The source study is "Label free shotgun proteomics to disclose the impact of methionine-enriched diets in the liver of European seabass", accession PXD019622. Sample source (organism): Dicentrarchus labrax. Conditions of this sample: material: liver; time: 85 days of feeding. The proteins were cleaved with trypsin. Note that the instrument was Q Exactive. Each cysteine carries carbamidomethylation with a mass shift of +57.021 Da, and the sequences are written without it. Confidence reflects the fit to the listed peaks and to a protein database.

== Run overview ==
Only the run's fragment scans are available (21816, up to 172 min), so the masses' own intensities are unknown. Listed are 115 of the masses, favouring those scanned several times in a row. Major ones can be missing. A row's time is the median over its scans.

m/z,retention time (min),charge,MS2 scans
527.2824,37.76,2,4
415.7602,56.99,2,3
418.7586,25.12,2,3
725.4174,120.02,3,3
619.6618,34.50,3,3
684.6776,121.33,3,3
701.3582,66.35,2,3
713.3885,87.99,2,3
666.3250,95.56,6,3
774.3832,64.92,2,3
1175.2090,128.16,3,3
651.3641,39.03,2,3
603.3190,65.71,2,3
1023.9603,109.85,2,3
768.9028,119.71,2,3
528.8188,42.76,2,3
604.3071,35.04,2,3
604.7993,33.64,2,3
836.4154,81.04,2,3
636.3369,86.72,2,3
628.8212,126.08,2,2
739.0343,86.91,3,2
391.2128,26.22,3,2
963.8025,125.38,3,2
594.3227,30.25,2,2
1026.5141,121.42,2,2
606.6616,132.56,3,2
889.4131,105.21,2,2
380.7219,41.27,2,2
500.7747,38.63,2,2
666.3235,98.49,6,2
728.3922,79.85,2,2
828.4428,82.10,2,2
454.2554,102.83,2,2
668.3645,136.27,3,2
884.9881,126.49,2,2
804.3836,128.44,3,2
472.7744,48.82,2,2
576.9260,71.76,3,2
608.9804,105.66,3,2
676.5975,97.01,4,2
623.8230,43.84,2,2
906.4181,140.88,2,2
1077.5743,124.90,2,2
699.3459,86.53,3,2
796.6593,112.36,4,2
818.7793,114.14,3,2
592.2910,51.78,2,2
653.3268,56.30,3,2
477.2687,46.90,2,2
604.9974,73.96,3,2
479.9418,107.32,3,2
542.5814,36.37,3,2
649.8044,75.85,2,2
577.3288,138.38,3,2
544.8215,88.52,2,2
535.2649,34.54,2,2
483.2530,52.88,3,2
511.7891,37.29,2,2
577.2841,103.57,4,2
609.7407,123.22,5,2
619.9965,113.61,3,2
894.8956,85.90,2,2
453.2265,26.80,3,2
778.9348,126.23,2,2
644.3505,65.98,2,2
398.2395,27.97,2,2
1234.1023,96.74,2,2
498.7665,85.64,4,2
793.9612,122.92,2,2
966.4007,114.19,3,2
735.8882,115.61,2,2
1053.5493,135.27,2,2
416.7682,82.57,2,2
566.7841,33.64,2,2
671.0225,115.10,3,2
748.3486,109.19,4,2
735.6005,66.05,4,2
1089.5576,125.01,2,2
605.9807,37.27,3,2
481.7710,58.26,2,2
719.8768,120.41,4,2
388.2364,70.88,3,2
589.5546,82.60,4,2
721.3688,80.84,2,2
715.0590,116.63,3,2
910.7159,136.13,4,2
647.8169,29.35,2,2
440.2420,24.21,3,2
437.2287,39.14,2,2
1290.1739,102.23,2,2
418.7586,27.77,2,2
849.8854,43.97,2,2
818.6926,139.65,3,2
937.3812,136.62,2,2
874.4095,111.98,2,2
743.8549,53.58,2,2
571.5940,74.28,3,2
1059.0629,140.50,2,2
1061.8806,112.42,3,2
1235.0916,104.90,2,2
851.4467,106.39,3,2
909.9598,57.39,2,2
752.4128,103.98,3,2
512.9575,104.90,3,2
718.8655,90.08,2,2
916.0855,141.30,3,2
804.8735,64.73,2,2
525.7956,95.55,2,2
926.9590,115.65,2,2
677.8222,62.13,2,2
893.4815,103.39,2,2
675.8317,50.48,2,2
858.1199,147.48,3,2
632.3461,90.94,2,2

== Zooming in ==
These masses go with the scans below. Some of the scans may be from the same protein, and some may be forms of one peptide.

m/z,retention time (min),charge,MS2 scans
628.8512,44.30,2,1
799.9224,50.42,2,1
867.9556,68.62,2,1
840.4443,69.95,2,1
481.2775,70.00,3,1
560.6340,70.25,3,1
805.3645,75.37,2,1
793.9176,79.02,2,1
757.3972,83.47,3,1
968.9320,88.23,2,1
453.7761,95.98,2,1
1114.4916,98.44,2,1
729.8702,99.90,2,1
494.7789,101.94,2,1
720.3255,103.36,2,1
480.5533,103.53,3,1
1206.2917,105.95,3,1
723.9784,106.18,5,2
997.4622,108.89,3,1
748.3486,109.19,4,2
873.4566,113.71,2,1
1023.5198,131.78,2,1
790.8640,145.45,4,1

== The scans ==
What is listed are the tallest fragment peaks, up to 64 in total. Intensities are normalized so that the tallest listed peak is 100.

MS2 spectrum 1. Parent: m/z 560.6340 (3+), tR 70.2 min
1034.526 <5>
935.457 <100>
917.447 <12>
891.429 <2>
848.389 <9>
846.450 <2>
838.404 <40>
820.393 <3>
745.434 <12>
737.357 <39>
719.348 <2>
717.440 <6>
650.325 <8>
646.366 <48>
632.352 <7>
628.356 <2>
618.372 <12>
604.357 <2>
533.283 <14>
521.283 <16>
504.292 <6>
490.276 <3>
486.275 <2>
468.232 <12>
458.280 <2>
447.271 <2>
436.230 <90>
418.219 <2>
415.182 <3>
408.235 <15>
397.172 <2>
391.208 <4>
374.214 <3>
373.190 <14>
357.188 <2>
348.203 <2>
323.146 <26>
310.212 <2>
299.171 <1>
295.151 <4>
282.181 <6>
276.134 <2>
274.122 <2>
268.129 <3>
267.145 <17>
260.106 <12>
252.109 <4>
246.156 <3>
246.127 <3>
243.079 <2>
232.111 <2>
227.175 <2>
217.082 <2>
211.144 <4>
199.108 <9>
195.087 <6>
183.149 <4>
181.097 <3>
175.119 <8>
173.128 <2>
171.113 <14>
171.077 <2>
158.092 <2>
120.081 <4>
Peak labels: 175.119 -> y1, 246.156 -> y2, 374.214 -> y3, 521.283 -> y4, 650.325 -> y5, 737.357 -> y6, 838.404 -> y7, 935.457 -> y8, 468.232 -> y8++, 1034.526 -> y9, 195.087 -> b2, 252.109 -> b3, 323.146 -> b4, 436.230 -> b5, 533.283 -> b6, 267.145 -> b6++, 646.366 -> b7, 745.434 -> b8, 158.092 -> y1-NH3, 357.188 -> y3-NH3, 719.348 -> y6-H2O, 820.393 -> y7-H2O, 917.447 -> y8-H2O, 418.219 -> b5-H2O, 628.356 -> b7-H2O, 295.151 -> a4, 408.235 -> a5, 618.372 -> a7, 717.440 -> a8, 171.113 -> internal PT-CO, 181.097 -> internal PT-H2O, 183.149 -> internal IP-CO, 199.108 -> internal PT, 211.144 -> internal IP, 217.082 -> internal SE, 276.134 -> internal FQ, 282.181 -> internal AIP, 299.171 -> internal GGAI, 310.212 -> internal PIV, 415.182 -> internal PTSE, 120.081 -> imm(F)
Rank 1: HGGAIPIVPTSEFQAR
P(correct): 99%

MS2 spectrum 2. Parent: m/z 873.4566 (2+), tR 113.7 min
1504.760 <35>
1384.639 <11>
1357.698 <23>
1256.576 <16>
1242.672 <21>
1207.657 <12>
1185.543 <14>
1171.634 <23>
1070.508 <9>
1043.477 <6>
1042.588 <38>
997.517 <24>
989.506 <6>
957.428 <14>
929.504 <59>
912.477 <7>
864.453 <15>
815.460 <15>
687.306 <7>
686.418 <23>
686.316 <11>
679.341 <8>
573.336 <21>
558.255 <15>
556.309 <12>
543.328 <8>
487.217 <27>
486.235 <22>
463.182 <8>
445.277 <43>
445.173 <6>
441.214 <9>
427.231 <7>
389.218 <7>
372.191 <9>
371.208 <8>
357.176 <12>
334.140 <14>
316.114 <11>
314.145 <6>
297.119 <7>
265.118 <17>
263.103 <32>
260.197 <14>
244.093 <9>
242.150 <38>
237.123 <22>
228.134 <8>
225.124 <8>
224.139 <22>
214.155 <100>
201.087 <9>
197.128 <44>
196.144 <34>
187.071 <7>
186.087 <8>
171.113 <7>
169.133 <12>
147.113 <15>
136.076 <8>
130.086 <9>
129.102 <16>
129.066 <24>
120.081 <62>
Peak labels: 147.113 -> y1, 260.197 -> y2, 445.277 -> y4, 573.336 -> y5, 686.418 -> y6, 815.460 -> y7, 929.504 -> y8, 1042.588 -> y9, 1171.634 -> y10, 1242.672 -> y11, 1357.698 -> y12, 1504.760 -> y13, 242.150 -> b2, 389.218 -> b3, 129.102 -> y1-H2O, 130.086 -> y1-NH3, 556.309 -> y5-NH3, 912.477 -> y8-NH3, 224.139 -> b2-H2O, 225.124 -> b2-NH3, 371.208 -> b3-H2O, 372.191 -> b3-NH3, 486.235 -> b4-H2O, 487.217 -> b4-NH3, 558.255 -> b5-NH3, 686.316 -> b6-H2O, 1043.477 -> b9-NH3, 214.155 -> a2, 864.453 -> precursor-H2O++, 186.087 -> internal QG, 187.071 -> internal DA, 201.087 -> internal AE, 228.134 -> internal IN, 244.093 -> internal NE, 263.103 -> internal FD, 314.145 -> internal QGQ, 316.114 -> internal DAE, 334.140 -> internal FDA, 357.176 -> internal EIN, 427.231 -> internal LQGQ, 463.182 -> internal FDAE, 120.081 -> imm(F)
Rank 1: QIFDAEINELQGQIK
P(correct): 99%
Probable co-eluting peptide: TYVQADIYDEFVER/2 at m/z 874.41, with 265.118 -> b2, 679.341 -> y5, 957.428 -> y7, 1070.508 -> y8, 1185.543 -> y9, 1256.576 -> y10, 1384.639 -> y11

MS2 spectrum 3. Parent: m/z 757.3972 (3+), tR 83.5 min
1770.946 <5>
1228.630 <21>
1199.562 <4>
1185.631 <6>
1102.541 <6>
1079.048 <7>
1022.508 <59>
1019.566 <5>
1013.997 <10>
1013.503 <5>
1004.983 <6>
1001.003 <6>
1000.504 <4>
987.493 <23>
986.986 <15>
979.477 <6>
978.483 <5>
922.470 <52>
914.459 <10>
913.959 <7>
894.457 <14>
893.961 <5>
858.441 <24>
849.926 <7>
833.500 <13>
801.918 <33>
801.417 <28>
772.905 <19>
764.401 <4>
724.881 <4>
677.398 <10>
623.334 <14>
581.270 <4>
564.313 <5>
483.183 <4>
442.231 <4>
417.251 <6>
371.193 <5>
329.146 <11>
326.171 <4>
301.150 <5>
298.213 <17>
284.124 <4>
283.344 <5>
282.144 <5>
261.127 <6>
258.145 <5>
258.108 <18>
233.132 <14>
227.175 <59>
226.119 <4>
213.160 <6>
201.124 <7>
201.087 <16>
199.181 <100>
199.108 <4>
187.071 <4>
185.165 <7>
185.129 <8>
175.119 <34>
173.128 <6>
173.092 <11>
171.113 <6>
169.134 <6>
Peak labels: 175.119 -> y1, 564.313 -> y4, 677.398 -> y5, 833.500 -> y6, 1019.566 -> y8, 623.334 -> y10++, 772.905 -> y13++, 801.417 -> y14++, 858.441 -> y15++, 893.961 -> y16++, 922.470 -> y17++, 986.986 -> y18++, 1022.508 -> y19++, 1079.048 -> y20++, 227.175 -> b2, 298.213 -> b3, 1228.630 -> y10-NH3, 764.401 -> y13-NH3++, 849.926 -> y15-NH3++, 913.959 -> y17-NH3++, 978.483 -> y18-NH3++, 1013.503 -> y19-H2O++, 1013.997 -> y19-NH3++, 199.181 -> a2, 171.113 -> internal PT-CO, 173.092 -> internal AE-CO, 185.129 -> internal IA, 187.071 -> internal EG, 199.108 -> internal PT, 201.087 -> internal AE, 258.108 -> internal AEG, 329.146 -> internal AEGA, 371.193 -> internal IAEG, 801.918 -> y14++ M+1, 914.459 -> y17-NH3++ M+1, 987.493 -> y18++ M+1
Rank 1: IIAEGANGPTTPEADRIFLER
P(correct): 99%

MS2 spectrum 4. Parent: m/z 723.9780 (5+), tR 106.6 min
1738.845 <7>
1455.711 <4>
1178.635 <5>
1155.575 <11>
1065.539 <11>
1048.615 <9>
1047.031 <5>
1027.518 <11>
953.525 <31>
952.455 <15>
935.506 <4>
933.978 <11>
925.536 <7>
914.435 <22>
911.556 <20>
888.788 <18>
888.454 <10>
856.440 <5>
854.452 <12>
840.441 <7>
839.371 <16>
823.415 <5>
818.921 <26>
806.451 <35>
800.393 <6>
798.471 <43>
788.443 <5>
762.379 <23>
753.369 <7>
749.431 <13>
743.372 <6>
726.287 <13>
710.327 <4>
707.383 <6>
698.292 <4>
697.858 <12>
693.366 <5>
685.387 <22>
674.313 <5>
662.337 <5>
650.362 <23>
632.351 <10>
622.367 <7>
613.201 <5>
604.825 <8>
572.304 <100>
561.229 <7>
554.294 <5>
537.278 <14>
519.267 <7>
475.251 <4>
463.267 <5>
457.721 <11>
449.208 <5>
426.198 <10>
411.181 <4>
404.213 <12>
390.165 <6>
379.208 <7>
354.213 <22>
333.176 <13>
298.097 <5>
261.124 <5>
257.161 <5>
Peak labels: 333.176 -> y3, 404.213 -> y4, 475.251 -> y5, 572.304 -> y6, 685.387 -> y7, 798.471 -> y8, 911.556 -> y9, 1048.615 -> y10, 604.825 -> y11++, 662.337 -> y12++, 697.858 -> y13++, 762.379 -> y14++, 818.921 -> y15++, 1155.575 -> y21++, 888.454 -> y25+++, 379.208 -> b3, 537.278 -> b5, 650.362 -> b6, 749.431 -> b7, 806.451 -> b8, 953.525 -> b9, 1178.635 -> b12, 933.978 -> b18++, 753.369 -> y14-H2O++, 519.267 -> b5-H2O, 632.351 -> b6-H2O, 788.443 -> b8-H2O, 935.506 -> b9-H2O, 622.367 -> a6, 257.161 -> internal GAK, 261.124 -> internal PY, 298.097 -> internal CH, 354.213 -> internal PGAK, 390.165 -> internal PYE, 411.181 -> internal CHI, 426.198 -> internal PAAGE, 561.229 -> internal PYEGN, 674.313 -> internal PYEGNI, 888.788 -> y25+++ M+1
Rank 1: LQHGTIVGFPGAKPYEGNILEADCHILIPAAGEK
P(correct): 99%

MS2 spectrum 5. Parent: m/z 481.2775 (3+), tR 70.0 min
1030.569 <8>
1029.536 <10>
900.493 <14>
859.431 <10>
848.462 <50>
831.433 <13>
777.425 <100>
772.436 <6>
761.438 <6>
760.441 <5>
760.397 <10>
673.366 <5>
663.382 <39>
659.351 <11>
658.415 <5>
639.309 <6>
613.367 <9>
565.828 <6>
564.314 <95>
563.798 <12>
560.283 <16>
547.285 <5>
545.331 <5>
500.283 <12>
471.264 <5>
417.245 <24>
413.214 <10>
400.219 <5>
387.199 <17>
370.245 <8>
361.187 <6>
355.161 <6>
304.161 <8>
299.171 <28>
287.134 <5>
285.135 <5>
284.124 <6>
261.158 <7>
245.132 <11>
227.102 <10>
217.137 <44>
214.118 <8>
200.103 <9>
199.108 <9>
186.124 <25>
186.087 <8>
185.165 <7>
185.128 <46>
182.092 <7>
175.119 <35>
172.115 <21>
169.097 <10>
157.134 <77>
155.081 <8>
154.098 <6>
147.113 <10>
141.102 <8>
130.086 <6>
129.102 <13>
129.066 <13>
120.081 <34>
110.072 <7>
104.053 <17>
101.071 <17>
Peak labels: 147.113 -> y1, 545.331 -> y5, 658.415 -> y6, 1030.569 -> y9, 129.066 -> b2, 200.103 -> b3, 129.102 -> y1-H2O, 130.086 -> y1-NH3, 182.092 -> b3-H2O, 101.071 -> a2
Rank 1: GAAIVEDKLVEGLK
P(correct): 90%

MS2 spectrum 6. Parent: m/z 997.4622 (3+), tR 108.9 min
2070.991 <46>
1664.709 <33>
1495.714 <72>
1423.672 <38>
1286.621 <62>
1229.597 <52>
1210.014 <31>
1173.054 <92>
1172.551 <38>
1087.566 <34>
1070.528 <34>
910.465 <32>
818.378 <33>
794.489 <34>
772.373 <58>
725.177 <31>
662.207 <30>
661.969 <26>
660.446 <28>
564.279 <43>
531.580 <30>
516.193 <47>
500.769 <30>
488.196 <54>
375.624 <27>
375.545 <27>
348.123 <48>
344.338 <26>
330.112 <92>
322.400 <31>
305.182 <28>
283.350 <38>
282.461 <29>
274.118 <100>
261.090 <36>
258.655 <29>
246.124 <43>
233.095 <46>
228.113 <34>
Peak labels: 305.182 -> y3, 564.279 -> y5, 772.373 -> y7, 1070.528 -> y10, 1286.621 -> y12, 1423.672 -> y13, 1172.551 -> y22++, 261.090 -> b2, 348.123 -> b3, 330.112 -> b3-H2O, 516.193 -> b4-H2O, 233.095 -> a2, 1173.054 -> y22++ M+1
Rank 1: EMSWIADTYANTIAHTDINAHACVTGK
P(correct): 90%

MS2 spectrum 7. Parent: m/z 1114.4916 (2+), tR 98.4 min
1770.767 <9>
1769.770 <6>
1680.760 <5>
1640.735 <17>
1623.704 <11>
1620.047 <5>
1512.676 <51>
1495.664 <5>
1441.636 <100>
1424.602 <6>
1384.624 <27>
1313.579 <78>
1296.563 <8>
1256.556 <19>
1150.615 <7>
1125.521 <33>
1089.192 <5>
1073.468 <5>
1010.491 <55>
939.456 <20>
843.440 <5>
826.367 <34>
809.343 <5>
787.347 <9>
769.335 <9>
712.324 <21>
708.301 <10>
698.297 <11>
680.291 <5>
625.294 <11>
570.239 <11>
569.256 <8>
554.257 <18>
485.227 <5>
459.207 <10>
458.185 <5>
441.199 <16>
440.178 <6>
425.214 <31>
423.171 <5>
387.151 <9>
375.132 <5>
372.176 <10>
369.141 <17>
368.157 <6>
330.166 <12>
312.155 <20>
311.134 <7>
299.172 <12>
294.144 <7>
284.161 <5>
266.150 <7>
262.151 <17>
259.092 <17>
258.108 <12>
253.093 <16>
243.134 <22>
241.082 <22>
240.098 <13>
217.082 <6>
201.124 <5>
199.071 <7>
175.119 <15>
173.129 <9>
Peak labels: 175.119 -> y1, 262.151 -> y2, 425.214 -> y3, 554.257 -> y4, 625.294 -> y5, 712.324 -> y6, 826.367 -> y7, 939.456 -> y8, 1010.491 -> y9, 1125.521 -> y10, 1256.556 -> y11, 1313.579 -> y12, 1384.624 -> y13, 1441.636 -> y14, 1512.676 -> y15, 1640.735 -> y16, 1769.770 -> y17, 217.082 -> b2, 330.166 -> b3, 459.207 -> b4, 787.347 -> b7, 809.343 -> y7-NH3, 1296.563 -> y12-NH3, 1424.602 -> y14-NH3, 1623.704 -> y16-NH3, 199.071 -> b2-H2O, 312.155 -> b3-H2O, 441.199 -> b4-H2O, 570.239 -> b5-H2O, 698.297 -> b6-H2O, 769.335 -> b7-H2O, 173.129 -> internal SL-CO, 201.124 -> internal SL, 240.098 -> internal EQ-H2O, 241.082 -> internal EE-H2O, 243.134 -> internal LE, 258.108 -> internal EQ, 259.092 -> internal EE, 299.172 -> internal ALN, 369.141 -> internal EEQ-H2O, 372.176 -> internal LEE, 375.132 -> internal AGMD, 387.151 -> internal EEQ, 458.185 -> internal EEQA, 1770.767 -> y17 M+1
Rank 1: ESLEEQAGAGMDALNSAEYSR
P(correct): 99%

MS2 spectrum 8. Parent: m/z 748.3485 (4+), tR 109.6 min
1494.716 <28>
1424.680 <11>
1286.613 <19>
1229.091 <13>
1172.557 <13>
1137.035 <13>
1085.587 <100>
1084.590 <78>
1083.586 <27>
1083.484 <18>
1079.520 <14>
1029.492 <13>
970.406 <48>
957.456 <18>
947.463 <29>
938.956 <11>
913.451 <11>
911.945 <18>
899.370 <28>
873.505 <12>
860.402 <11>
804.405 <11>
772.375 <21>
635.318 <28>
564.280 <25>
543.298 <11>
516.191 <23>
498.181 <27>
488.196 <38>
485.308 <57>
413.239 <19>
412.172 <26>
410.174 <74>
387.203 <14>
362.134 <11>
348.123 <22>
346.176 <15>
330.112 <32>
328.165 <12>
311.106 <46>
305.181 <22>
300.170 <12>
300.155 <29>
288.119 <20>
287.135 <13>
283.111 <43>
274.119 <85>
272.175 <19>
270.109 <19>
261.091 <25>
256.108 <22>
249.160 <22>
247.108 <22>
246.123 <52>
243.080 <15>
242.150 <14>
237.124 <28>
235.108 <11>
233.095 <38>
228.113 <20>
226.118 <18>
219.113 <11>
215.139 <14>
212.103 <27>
The same neutral mass as scan 6, at another charge. The peaks in common include that scan's b2, b3, y3, y5, y7, y12 and y22++.
Peak labels: 305.181 -> y3, 564.280 -> y5, 635.318 -> y6, 772.375 -> y7, 957.456 -> y9, 1286.613 -> y12, 1494.716 -> y14, 804.405 -> y15++, 911.945 -> y17++, 947.463 -> y18++, 1079.520 -> y20++, 1137.035 -> y21++, 1172.557 -> y22++, 1229.091 -> y23++, 261.091 -> b2, 348.123 -> b3, 938.956 -> y18-NH3++, 243.080 -> b2-H2O, 330.112 -> b3-H2O, 516.191 -> b4-H2O, 233.095 -> a2, 270.109 -> internal ADT-H2O, 287.135 -> internal ANT, 288.119 -> internal ADT, 300.155 -> internal IAD, 387.203 -> internal SWI
Rank 1: EMSWIADTYANTIAHTDINAHACVTGK
P(correct): 99%

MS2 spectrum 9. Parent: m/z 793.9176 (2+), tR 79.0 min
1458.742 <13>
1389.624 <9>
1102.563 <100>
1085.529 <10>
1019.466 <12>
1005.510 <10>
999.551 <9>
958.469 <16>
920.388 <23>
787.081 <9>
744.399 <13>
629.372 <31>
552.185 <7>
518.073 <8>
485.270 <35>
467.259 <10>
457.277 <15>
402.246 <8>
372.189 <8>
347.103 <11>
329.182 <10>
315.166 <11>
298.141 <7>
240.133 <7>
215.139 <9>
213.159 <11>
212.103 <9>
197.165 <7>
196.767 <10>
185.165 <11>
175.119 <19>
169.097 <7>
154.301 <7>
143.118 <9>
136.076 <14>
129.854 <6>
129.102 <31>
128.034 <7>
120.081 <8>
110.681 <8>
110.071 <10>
Peak labels: 175.119 -> y1, 402.246 -> y3, 629.372 -> y5, 744.399 -> y6, 1005.510 -> y8, 1102.563 -> y9, 1458.742 -> y13, 315.166 -> b3, 372.189 -> b4, 485.270 -> b5, 958.469 -> b9, 1085.529 -> y9-NH3, 169.097 -> b2-NH3, 298.141 -> b3-NH3, 467.259 -> b5-H2O, 457.277 -> a5, 212.103 -> internal PN, 120.081 -> imm(F)
Rank 1: KGEGLPNFDNINIR
P(correct): 99%

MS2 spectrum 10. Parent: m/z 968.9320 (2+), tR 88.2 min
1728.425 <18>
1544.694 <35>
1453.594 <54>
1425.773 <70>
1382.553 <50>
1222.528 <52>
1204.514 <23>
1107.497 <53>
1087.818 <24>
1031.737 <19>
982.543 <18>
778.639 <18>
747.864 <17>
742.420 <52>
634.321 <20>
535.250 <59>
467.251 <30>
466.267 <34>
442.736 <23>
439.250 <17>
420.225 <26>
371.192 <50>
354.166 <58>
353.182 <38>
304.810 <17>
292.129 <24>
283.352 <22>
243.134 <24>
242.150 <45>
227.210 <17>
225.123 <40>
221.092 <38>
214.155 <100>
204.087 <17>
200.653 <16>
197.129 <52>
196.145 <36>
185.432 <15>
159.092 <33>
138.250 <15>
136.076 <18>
Peak labels: 420.225 -> y3, 535.250 -> y4, 634.321 -> y5, 1107.497 -> y9, 1222.528 -> y10, 1382.553 -> y11, 1453.594 -> y12, 242.150 -> b2, 371.192 -> b3, 1204.514 -> y10-H2O, 225.123 -> b2-NH3, 353.182 -> b3-H2O, 354.166 -> b3-NH3, 466.267 -> b4-H2O, 467.251 -> b4-NH3, 214.155 -> a2, 243.134 -> internal IE, 159.092 -> imm(W)
Rank 1: QIELACDTQEDVDSWK
P(correct): 99%

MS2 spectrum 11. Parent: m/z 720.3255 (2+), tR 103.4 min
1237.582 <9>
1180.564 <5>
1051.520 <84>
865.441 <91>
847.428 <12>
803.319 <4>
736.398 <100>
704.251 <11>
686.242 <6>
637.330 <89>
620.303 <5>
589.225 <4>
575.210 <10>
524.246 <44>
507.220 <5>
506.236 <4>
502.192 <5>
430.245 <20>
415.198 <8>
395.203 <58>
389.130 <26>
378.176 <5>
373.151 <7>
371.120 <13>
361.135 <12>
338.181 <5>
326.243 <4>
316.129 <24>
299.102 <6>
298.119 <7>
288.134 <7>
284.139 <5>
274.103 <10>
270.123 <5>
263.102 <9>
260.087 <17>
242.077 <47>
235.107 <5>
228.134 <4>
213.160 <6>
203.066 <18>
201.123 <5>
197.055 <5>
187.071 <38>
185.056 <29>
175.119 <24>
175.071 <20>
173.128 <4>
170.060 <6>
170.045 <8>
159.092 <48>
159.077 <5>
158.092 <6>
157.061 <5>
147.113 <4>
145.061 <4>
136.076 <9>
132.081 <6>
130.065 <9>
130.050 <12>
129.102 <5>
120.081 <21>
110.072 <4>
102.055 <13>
Peak labels: 175.119 -> y1, 338.181 -> y2, 395.203 -> y3, 524.246 -> y4, 637.330 -> y5, 736.398 -> y6, 865.441 -> y7, 1051.520 -> y8, 1180.564 -> y9, 1237.582 -> y10, 203.066 -> b2, 260.087 -> b3, 389.130 -> b4, 575.210 -> b5, 704.251 -> b6, 803.319 -> b7, 158.092 -> y1-NH3, 378.176 -> y3-NH3, 506.236 -> y4-H2O, 507.220 -> y4-NH3, 620.303 -> y5-NH3, 847.428 -> y7-H2O, 185.056 -> b2-H2O, 242.077 -> b3-H2O, 371.120 -> b4-H2O, 686.242 -> b6-H2O, 175.071 -> a2, 361.135 -> a4, 145.061 -> internal SG, 159.077 -> internal GE-CO, 187.071 -> internal GE, 213.160 -> internal VI, 274.103 -> internal SGE, 288.134 -> internal EW-CO, 298.119 -> internal EW-H2O, 316.129 -> internal EW, 373.151 -> internal GEW, 415.198 -> internal WEV, 502.192 -> internal GEWE, 102.055 -> imm(E), 136.076 -> imm(Y), 159.092 -> imm(W)
Rank 1: DSGEWEVIEGYR
P(correct): 99%

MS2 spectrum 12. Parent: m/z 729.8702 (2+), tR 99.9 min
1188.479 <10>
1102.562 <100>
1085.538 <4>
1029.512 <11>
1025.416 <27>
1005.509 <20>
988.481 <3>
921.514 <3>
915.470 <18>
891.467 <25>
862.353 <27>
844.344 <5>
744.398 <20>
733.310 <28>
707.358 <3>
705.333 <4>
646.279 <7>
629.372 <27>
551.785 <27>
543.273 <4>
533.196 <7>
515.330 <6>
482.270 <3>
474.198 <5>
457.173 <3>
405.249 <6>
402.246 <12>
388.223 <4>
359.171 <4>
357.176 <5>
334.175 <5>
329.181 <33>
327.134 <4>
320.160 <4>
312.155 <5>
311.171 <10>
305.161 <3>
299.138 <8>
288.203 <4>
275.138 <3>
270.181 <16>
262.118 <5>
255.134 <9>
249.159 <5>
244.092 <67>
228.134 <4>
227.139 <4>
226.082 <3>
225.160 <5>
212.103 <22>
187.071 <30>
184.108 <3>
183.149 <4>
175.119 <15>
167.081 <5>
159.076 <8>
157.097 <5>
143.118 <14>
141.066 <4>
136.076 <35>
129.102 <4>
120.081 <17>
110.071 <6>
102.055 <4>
Against scan 9, the neutral mass is about 128.09 Da lighter. Shared peaks include scan 9's y1, y3, y5, y6, y8 and y9. Shifted by that mass: that scan's b3 to 187.071 (b2 here), b4 to 244.092 (b3 here), b5 to 357.176 (b4 here).
Peak labels: 175.119 -> y1, 288.203 -> y2, 402.246 -> y3, 515.330 -> y4, 629.372 -> y5, 744.398 -> y6, 891.467 -> y7, 1005.509 -> y8, 1102.562 -> y9, 551.785 -> y9++, 187.071 -> b2, 244.092 -> b3, 357.176 -> b4, 988.481 -> y8-NH3, 1085.538 -> y9-NH3, 543.273 -> y9-NH3++, 226.082 -> b3-H2O, 159.076 -> a2, 329.181 -> a4, 184.108 -> internal PN-CO, 212.103 -> internal PN, 228.134 -> internal NI, 359.171 -> internal PNF, 474.198 -> internal PNFD, 102.055 -> imm(E), 120.081 -> imm(F)
Rank 1: GEGLPNFDNINIR
P(correct): 99%
Probable co-eluting peptide: GFGAVNPLAEMQAR/2 at m/z 730.87, with 262.118 -> b3, 705.333 -> y6, 915.470 -> y8, 1029.512 -> y9

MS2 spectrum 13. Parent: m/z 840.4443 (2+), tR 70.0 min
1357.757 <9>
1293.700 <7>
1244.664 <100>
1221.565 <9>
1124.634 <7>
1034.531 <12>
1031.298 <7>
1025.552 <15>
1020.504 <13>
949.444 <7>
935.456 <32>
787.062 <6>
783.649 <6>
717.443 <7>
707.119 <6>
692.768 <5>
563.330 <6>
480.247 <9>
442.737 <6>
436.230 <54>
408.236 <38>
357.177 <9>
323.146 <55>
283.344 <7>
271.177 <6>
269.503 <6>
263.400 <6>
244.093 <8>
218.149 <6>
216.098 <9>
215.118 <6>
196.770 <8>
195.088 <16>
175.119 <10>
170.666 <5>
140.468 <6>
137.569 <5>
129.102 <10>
The same neutral mass as scan 1, in a different charge state and at about the same time. The peaks in common include scan 1's b2, b4, b5, y1, y8 and y9.
Peak labels: 175.119 -> y1, 935.456 -> y8, 1034.531 -> y9, 1244.664 -> y11, 1357.757 -> y12, 195.088 -> b2, 323.146 -> b4, 436.230 -> b5, 408.236 -> a5
Rank 1: HGGAIPIVPTSEFQAR
P(correct): 90%

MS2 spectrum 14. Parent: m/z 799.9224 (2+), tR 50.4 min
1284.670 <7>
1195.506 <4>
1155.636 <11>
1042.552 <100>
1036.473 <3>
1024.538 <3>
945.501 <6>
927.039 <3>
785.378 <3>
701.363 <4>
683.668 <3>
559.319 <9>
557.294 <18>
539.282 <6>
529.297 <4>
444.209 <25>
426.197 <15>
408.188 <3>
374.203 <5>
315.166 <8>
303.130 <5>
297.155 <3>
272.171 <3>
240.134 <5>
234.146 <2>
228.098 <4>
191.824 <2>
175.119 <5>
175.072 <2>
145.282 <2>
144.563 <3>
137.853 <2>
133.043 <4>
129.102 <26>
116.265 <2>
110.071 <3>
Peak labels: 175.119 -> y1, 272.171 -> y2, 559.319 -> y5, 945.501 -> y9, 1042.552 -> y10, 1155.636 -> y11, 1284.670 -> y12, 315.166 -> b3, 444.209 -> b4, 557.294 -> b5, 1024.538 -> y10-H2O, 297.155 -> b3-H2O, 426.197 -> b4-H2O, 539.282 -> b5-H2O, 529.297 -> a5
Rank 1: GEKEIPGLTDSTVPR
P(correct): 99%

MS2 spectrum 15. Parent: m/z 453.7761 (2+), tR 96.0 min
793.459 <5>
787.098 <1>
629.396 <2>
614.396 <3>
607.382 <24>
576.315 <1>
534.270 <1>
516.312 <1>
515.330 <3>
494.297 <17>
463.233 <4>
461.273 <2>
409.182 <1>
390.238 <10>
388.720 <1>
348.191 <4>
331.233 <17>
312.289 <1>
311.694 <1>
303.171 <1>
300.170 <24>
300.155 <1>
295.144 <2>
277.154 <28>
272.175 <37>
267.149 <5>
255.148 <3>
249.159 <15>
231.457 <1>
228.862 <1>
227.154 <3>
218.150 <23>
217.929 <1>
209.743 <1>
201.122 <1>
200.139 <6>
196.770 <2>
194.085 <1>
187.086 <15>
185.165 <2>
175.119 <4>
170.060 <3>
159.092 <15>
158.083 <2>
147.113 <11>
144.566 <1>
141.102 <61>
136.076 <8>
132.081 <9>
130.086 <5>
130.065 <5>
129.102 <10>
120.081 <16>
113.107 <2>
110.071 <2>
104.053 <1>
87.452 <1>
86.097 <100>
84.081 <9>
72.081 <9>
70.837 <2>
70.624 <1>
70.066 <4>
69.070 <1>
Peak labels: 147.113 -> y1, 218.150 -> y2, 331.233 -> y3, 494.297 -> y4, 607.382 -> y5, 793.459 -> y6, 300.170 -> b2, 576.315 -> b4, 129.102 -> y1-H2O, 130.086 -> y1-NH3, 200.139 -> y2-H2O, 201.122 -> y2-NH3, 388.720 -> y6-NH3++, 272.175 -> a2, 249.159 -> internal IY-CO, 277.154 -> internal IY, 348.191 -> internal YLA, 390.238 -> internal IYL, 461.273 -> internal IYLA, 463.233 -> internal WIY, 84.081 -> imm(K-NH3), 86.097 -> imm(L/I), 136.076 -> imm(Y), 159.092 -> imm(W)
Rank 1: LWIYLAK
P(correct): 99%

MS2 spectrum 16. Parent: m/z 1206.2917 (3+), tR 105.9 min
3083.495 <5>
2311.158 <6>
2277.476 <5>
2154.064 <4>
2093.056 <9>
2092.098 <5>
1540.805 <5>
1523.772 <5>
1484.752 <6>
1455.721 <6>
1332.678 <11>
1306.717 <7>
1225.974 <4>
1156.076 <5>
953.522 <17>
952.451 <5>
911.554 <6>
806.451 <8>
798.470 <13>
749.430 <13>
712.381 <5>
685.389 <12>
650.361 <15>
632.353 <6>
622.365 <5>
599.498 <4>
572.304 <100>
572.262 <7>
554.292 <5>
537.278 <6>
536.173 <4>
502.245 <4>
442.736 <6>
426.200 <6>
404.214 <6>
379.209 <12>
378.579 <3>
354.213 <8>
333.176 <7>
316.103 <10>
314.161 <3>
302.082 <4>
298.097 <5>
Compared with scan 4, the neutral mass is about 1.00 Da heavier. Shared peaks include scan 4's b8, b9, y3, y4, y6, y7, y8 and y9. Shifted by that mass, divided by the ion's charge: scan 4's y21++ to 1156.076.
Peak labels: 333.176 -> y3, 404.214 -> y4, 572.304 -> y6, 685.389 -> y7, 798.470 -> y8, 911.554 -> y9, 1523.772 -> y14, 2311.158 -> y21, 1156.076 -> y21++, 1332.678 -> y25++, 1540.805 -> y29++, 379.209 -> b3, 537.278 -> b5, 650.361 -> b6, 749.430 -> b7, 806.451 -> b8, 953.522 -> b9, 1306.717 -> b13, 632.353 -> b6-H2O, 622.365 -> a6, 298.097 -> internal CH, 354.213 -> internal PGAK, 426.200 -> internal PAAGE
Rank 1: LQHGTIVGFPGAKPYEGN(deam)ILEADCHILIPAAGEK
P(correct): 75%
Runners-up: none of these (25%)

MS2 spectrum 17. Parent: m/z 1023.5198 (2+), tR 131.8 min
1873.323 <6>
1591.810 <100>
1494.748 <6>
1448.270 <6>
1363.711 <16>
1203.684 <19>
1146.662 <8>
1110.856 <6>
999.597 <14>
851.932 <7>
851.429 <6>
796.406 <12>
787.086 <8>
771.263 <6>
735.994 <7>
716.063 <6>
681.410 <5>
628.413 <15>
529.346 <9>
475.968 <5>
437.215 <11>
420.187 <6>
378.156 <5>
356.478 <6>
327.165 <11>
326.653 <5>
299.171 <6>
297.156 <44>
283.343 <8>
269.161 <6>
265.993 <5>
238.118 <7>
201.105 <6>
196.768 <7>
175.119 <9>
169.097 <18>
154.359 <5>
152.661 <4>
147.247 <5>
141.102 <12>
Peak labels: 175.119 -> y1, 529.346 -> y4, 628.413 -> y5, 999.597 -> y9, 1146.662 -> y10, 1203.684 -> y11, 1363.711 -> y12, 1494.748 -> y13, 1591.810 -> y14, 796.406 -> y14++, 327.165 -> b4, 851.429 -> y15-H2O++, 851.932 -> y15-NH3++, 238.118 -> b3-H2O, 437.215 -> b5-H2O, 299.171 -> a4, 141.102 -> internal PA-CO, 169.097 -> internal PA, 297.156 -> internal PAQ, 420.187 -> internal FSNA
Rank 1: GTPAQPMCGFSNAVVQILR
P(correct): 99%

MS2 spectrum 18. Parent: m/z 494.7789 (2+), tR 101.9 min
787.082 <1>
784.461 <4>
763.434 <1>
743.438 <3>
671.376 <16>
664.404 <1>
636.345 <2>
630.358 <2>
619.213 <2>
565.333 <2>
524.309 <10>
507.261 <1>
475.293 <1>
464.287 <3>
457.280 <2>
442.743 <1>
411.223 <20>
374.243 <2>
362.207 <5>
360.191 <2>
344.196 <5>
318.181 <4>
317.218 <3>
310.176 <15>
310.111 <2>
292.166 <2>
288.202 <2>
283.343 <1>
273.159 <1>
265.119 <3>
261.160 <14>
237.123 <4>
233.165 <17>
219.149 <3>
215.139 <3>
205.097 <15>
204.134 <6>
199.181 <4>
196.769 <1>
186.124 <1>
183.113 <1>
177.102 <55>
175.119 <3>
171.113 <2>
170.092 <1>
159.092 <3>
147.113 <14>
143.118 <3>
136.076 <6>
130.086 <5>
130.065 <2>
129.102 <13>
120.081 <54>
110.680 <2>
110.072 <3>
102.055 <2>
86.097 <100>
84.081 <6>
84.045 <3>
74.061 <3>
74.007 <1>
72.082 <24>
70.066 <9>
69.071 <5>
Peak labels: 147.113 -> y1, 310.176 -> y2, 411.223 -> y3, 524.309 -> y4, 671.376 -> y5, 784.461 -> y6, 205.097 -> b2, 318.181 -> b3, 129.102 -> y1-H2O, 130.086 -> y1-NH3, 292.166 -> y2-H2O, 177.102 -> a2, 215.139 -> internal IT, 233.165 -> internal FI-CO, 237.123 -> internal TY-CO, 261.160 -> internal FI, 265.119 -> internal TY, 344.196 -> internal FIT-H2O, 362.207 -> internal FIT, 374.243 -> internal IFI, 475.293 -> internal IFIT, 74.061 -> imm(T), 84.081 -> imm(K-NH3), 86.097 -> imm(L/I), 120.081 -> imm(F), 136.076 -> imm(Y)
Rank 1: GFIFITYK
P(correct): 99%

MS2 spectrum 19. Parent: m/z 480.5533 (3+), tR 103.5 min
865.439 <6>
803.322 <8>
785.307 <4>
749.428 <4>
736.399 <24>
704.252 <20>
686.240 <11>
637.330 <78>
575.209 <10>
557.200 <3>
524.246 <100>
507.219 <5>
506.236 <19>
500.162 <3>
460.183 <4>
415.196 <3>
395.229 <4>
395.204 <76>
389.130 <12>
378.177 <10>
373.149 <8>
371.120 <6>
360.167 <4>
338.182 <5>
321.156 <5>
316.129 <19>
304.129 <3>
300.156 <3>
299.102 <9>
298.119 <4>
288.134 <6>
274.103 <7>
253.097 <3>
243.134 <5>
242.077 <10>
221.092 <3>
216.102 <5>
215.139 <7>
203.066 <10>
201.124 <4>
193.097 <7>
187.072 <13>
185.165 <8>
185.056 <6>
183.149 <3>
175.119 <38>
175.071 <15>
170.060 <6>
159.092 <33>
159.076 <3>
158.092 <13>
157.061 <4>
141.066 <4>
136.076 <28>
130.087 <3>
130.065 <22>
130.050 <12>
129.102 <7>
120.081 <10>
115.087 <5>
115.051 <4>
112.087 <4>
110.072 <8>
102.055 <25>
Same neutral mass as scan 11, in a different charge state and at about the same time. The peaks in common include that scan's b7, y1, y2, y3, y4, y5, y6 and y7.
Peak labels: 175.119 -> y1, 338.182 -> y2, 395.204 -> y3, 524.246 -> y4, 637.330 -> y5, 736.399 -> y6, 865.439 -> y7, 203.066 -> b2, 389.130 -> b4, 575.209 -> b5, 704.252 -> b6, 803.322 -> b7, 158.092 -> y1-NH3, 321.156 -> y2-NH3, 378.177 -> y3-NH3, 506.236 -> y4-H2O, 507.219 -> y4-NH3, 185.056 -> b2-H2O, 242.077 -> b3-H2O, 371.120 -> b4-H2O, 557.200 -> b5-H2O, 686.240 -> b6-H2O, 785.307 -> b7-H2O, 175.071 -> a2, 159.076 -> internal GE-CO, 187.072 -> internal GE, 193.097 -> internal GY-CO, 215.139 -> internal IE-CO, 221.092 -> internal GY, 243.134 -> internal IE, 274.103 -> internal SGE, 288.134 -> internal EW-CO, 298.119 -> internal EW-H2O, 300.156 -> internal IEG, 316.129 -> internal EW, 373.149 -> internal GEW, 415.196 -> internal WEV, 460.183 -> internal SGEW, 102.055 -> imm(E), 112.087 -> imm(R-NH3), 136.076 -> imm(Y), 159.092 -> imm(W)
Rank 1: DSGEWEVIEGYR
P(correct): 99%

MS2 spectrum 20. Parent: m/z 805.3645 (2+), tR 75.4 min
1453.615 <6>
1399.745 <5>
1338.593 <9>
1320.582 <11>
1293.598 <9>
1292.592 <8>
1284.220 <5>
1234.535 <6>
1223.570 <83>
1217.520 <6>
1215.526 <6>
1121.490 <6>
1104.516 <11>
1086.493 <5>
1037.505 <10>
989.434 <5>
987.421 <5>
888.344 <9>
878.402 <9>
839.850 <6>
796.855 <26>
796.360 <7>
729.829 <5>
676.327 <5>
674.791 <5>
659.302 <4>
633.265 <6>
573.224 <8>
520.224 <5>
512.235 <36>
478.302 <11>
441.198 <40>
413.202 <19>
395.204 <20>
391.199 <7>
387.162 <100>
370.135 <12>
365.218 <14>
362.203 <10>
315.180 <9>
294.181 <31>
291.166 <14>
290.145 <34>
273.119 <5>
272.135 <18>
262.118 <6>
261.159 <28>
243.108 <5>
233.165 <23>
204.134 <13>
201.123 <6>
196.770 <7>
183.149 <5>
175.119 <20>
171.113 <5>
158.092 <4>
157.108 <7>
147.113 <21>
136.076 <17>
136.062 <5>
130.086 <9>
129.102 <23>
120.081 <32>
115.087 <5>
Peak labels: 175.119 -> y1, 395.204 -> y3, 1037.505 -> y8, 1223.570 -> y10, 1338.593 -> y11, 1453.615 -> y12, 272.135 -> b2, 387.162 -> b3, 573.224 -> b5, 888.344 -> b7, 987.421 -> b8, 1086.493 -> b9, 1215.526 -> b10, 157.108 -> y1-H2O, 158.092 -> y1-NH3, 1320.582 -> y11-H2O, 370.135 -> b3-NH3, 796.360 -> precursor-H2O++, 796.855 -> precursor-NH3++, 136.076 -> imm(Y)
Rank 1: RDN(deam)GEWEVVEGYR
P(correct): 99%

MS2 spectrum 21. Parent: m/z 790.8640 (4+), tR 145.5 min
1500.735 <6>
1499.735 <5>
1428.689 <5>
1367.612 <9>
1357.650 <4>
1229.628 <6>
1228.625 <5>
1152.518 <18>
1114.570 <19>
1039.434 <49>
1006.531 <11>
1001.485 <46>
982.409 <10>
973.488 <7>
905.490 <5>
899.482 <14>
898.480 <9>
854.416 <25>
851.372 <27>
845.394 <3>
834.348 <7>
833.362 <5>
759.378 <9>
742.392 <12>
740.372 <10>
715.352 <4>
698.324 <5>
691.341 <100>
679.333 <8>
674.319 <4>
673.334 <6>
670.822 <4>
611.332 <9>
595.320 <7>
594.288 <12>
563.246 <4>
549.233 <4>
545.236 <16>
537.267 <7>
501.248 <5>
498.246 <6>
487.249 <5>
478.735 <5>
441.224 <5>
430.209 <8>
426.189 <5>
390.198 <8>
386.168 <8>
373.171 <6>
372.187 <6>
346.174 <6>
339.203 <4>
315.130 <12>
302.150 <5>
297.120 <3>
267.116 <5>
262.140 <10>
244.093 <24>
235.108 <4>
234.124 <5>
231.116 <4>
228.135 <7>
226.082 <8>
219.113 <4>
Peak labels: 262.140 -> y2, 390.198 -> y3, 537.267 -> y4, 594.288 -> y5, 691.341 -> y6, 346.174 -> y6++, 851.372 -> y7, 426.189 -> y7++, 982.409 -> y8, 1039.434 -> y9, 1152.518 -> y10, 1367.612 -> y12, 441.224 -> b4, 498.246 -> b5, 611.332 -> b6, 740.372 -> b7, 854.416 -> b8, 1001.485 -> b9, 501.248 -> b9++, 1114.570 -> b10, 1357.650 -> b12, 679.333 -> b12++, 1428.689 -> b13, 1499.735 -> b14, 372.187 -> y3-H2O, 373.171 -> y3-NH3, 673.334 -> y6-H2O, 674.319 -> y6-NH3, 833.362 -> y7-H2O, 834.348 -> y7-NH3, 670.822 -> b12-NH3++, 973.488 -> a9, 226.082 -> internal EN-H2O, 228.135 -> internal IN, 235.108 -> internal AY, 244.093 -> internal EN, 297.120 -> internal NEA-H2O, 302.150 -> internal PGF, 315.130 -> internal NEA, 386.168 -> internal NEAA, 430.209 -> internal QLGM, 545.236 -> internal PGFQD, 1500.735 -> b14 M+1
Rank 1: GVFHGIENFINEAAYMSQLGMCPGFQDK
P(correct): 99%

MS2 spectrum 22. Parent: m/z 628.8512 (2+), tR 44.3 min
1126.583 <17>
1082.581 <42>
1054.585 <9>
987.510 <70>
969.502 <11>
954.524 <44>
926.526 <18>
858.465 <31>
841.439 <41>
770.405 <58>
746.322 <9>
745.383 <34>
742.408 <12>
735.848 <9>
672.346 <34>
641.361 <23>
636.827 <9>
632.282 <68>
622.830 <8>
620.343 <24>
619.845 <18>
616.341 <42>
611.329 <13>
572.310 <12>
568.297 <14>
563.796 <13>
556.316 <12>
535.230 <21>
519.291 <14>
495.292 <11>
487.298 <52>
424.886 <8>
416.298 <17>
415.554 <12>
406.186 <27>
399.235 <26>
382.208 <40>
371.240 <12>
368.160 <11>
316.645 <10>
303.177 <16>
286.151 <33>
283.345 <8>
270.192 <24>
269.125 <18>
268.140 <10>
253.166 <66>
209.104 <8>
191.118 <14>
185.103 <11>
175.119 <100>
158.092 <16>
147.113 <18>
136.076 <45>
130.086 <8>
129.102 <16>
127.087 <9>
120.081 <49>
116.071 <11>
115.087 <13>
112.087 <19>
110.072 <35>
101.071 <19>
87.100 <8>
Peak labels: 175.119 -> y1, 303.177 -> y2, 487.298 -> y4, 616.341 -> y5, 745.383 -> y6, 858.465 -> y7, 987.510 -> y8, 572.310 -> y9++, 270.192 -> b2, 399.235 -> b3, 641.361 -> b5, 770.405 -> b6, 841.439 -> b7, 954.524 -> b8, 1082.581 -> b9, 158.092 -> y1-NH3, 286.151 -> y2-NH3, 969.502 -> y8-H2O, 1126.583 -> y9-NH3, 563.796 -> y9-NH3++, 253.166 -> b2-NH3, 382.208 -> b3-NH3, 495.292 -> b4-NH3, 371.240 -> a3, 742.408 -> a6, 926.526 -> a8, 1054.585 -> a9, 619.845 -> precursor-H2O++, 620.343 -> precursor-NH3++, 101.071 -> imm(Q), 112.087 -> imm(R-NH3)
Rank 1: IRELEEALQR
P(correct): 99%

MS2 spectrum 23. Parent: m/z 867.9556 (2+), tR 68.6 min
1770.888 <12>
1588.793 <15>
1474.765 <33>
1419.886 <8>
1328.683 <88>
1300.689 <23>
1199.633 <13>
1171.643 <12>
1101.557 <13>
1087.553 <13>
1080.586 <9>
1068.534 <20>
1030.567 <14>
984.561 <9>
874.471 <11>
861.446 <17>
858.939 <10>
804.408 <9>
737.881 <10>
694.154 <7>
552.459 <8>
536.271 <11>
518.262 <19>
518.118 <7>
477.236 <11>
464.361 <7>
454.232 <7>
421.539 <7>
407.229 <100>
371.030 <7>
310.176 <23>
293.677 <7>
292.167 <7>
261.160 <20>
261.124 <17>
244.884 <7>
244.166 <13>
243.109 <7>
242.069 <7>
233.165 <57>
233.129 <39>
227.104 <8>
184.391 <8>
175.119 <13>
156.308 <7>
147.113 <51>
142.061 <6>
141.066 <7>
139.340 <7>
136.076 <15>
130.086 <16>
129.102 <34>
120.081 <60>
Peak labels: 147.113 -> y1, 310.176 -> y2, 407.229 -> y3, 536.271 -> y4, 874.471 -> y7, 1030.567 -> y8, 1474.765 -> y12, 737.881 -> y12++, 261.160 -> b2, 477.236 -> b4, 861.446 -> b7, 1199.633 -> b10, 1328.683 -> b11, 1588.793 -> b13, 129.102 -> y1-H2O, 130.086 -> y1-NH3, 292.167 -> y2-H2O, 518.262 -> y4-H2O, 233.165 -> a2, 1171.643 -> a10, 1300.689 -> a11, 227.104 -> internal EP, 233.129 -> internal PY-CO, 261.124 -> internal PY, 120.081 -> imm(F), 136.076 -> imm(Y)
Rank 1: FLSEEVRPQLEPYK
P(correct): 99%

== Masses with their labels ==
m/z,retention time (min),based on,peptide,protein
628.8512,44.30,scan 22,IRELEEALQR,KRT8
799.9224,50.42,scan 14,GEKEIPGLTDSTVPR,rps6
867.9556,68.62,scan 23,FLSEEVRPQLEPYK,adsl
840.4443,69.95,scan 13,HGGAIPIVPTSEFQAR,a variant or close relative of glud1b
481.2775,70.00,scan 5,GAAIVEDKLVEGLK,a variant or close relative of glud1b
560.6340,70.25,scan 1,HGGAIPIVPTSEFQAR,a variant or close relative of glud1b
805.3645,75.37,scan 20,RDN(deam)GEWEVVEGYR,glud1b
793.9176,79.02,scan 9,KGEGLPNFDNINIR,dnajb11
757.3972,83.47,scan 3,IIAEGANGPTTPEADRIFLER,a variant or close relative of glud1b
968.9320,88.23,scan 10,QIELACDTQEDVDSWK,a variant or close relative of dnm2a
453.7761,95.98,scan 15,LWIYLAK,adsl
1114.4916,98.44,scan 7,ESLEEQAGAGMDALNSAEYSR,PRHOXNB
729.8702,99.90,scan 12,GEGLPNFDNINIR,dnajb11
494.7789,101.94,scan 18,GFIFITYK,RRM domain-containing protein (A0A8C4H6K0)
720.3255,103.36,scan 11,DSGEWEVIEGYR,a variant or close relative of glud1b
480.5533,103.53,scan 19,DSGEWEVIEGYR,a variant or close relative of glud1b
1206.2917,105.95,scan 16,LQHGTIVGFPGAKPYEGN(deam)ILEADCHILIPAAGEK (uncertain),"glud1b, if the peptide is right"
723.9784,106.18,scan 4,LQHGTIVGFPGAKPYEGNILEADCHILIPAAGEK,glud1b
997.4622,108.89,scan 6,EMSWIADTYANTIAHTDINAHACVTGK,glud1b
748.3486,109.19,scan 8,EMSWIADTYANTIAHTDINAHACVTGK,glud1b
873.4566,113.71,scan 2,QIFDAEINELQGQIK,KRT8
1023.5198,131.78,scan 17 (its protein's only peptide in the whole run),GTPAQPMCGFSNAVVQILR,glrx5 (rests on one peptide)
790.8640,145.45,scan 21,GVFHGIENFINEAAYMSQLGMCPGFQDK,a variant or close relative of glud1b

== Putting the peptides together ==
- Scans 1, 3, 4, 5, 6, 8, 11, 13, 19, 20 and 21: 8 peptides of glutamate dehydrogenase [NAD(P)(+)] (glud1b, A0A8C4IDJ8) or of its close relatives. Scan 16 may belong here too.
- Scans 2 and 22: 2 peptides of 'Keratin, type II cytoskeletal 8' (KRT8, E6ZFH1). These scans cover residues 269-283 and 396-405 of its 557 residues.
- Scans 9 and 12: 2 peptides of DnaJ homolog subfamily B member 11 (dnajb11, A0A8C4P1G2). These scans cover residues 304-317 of its 360 residues.
- Scans 15 and 23: 2 peptides of Adenylosuccinate lyase (adsl, A0A8P4KE20). These scans cover residues 67-73 and 485-498 of its 509 residues.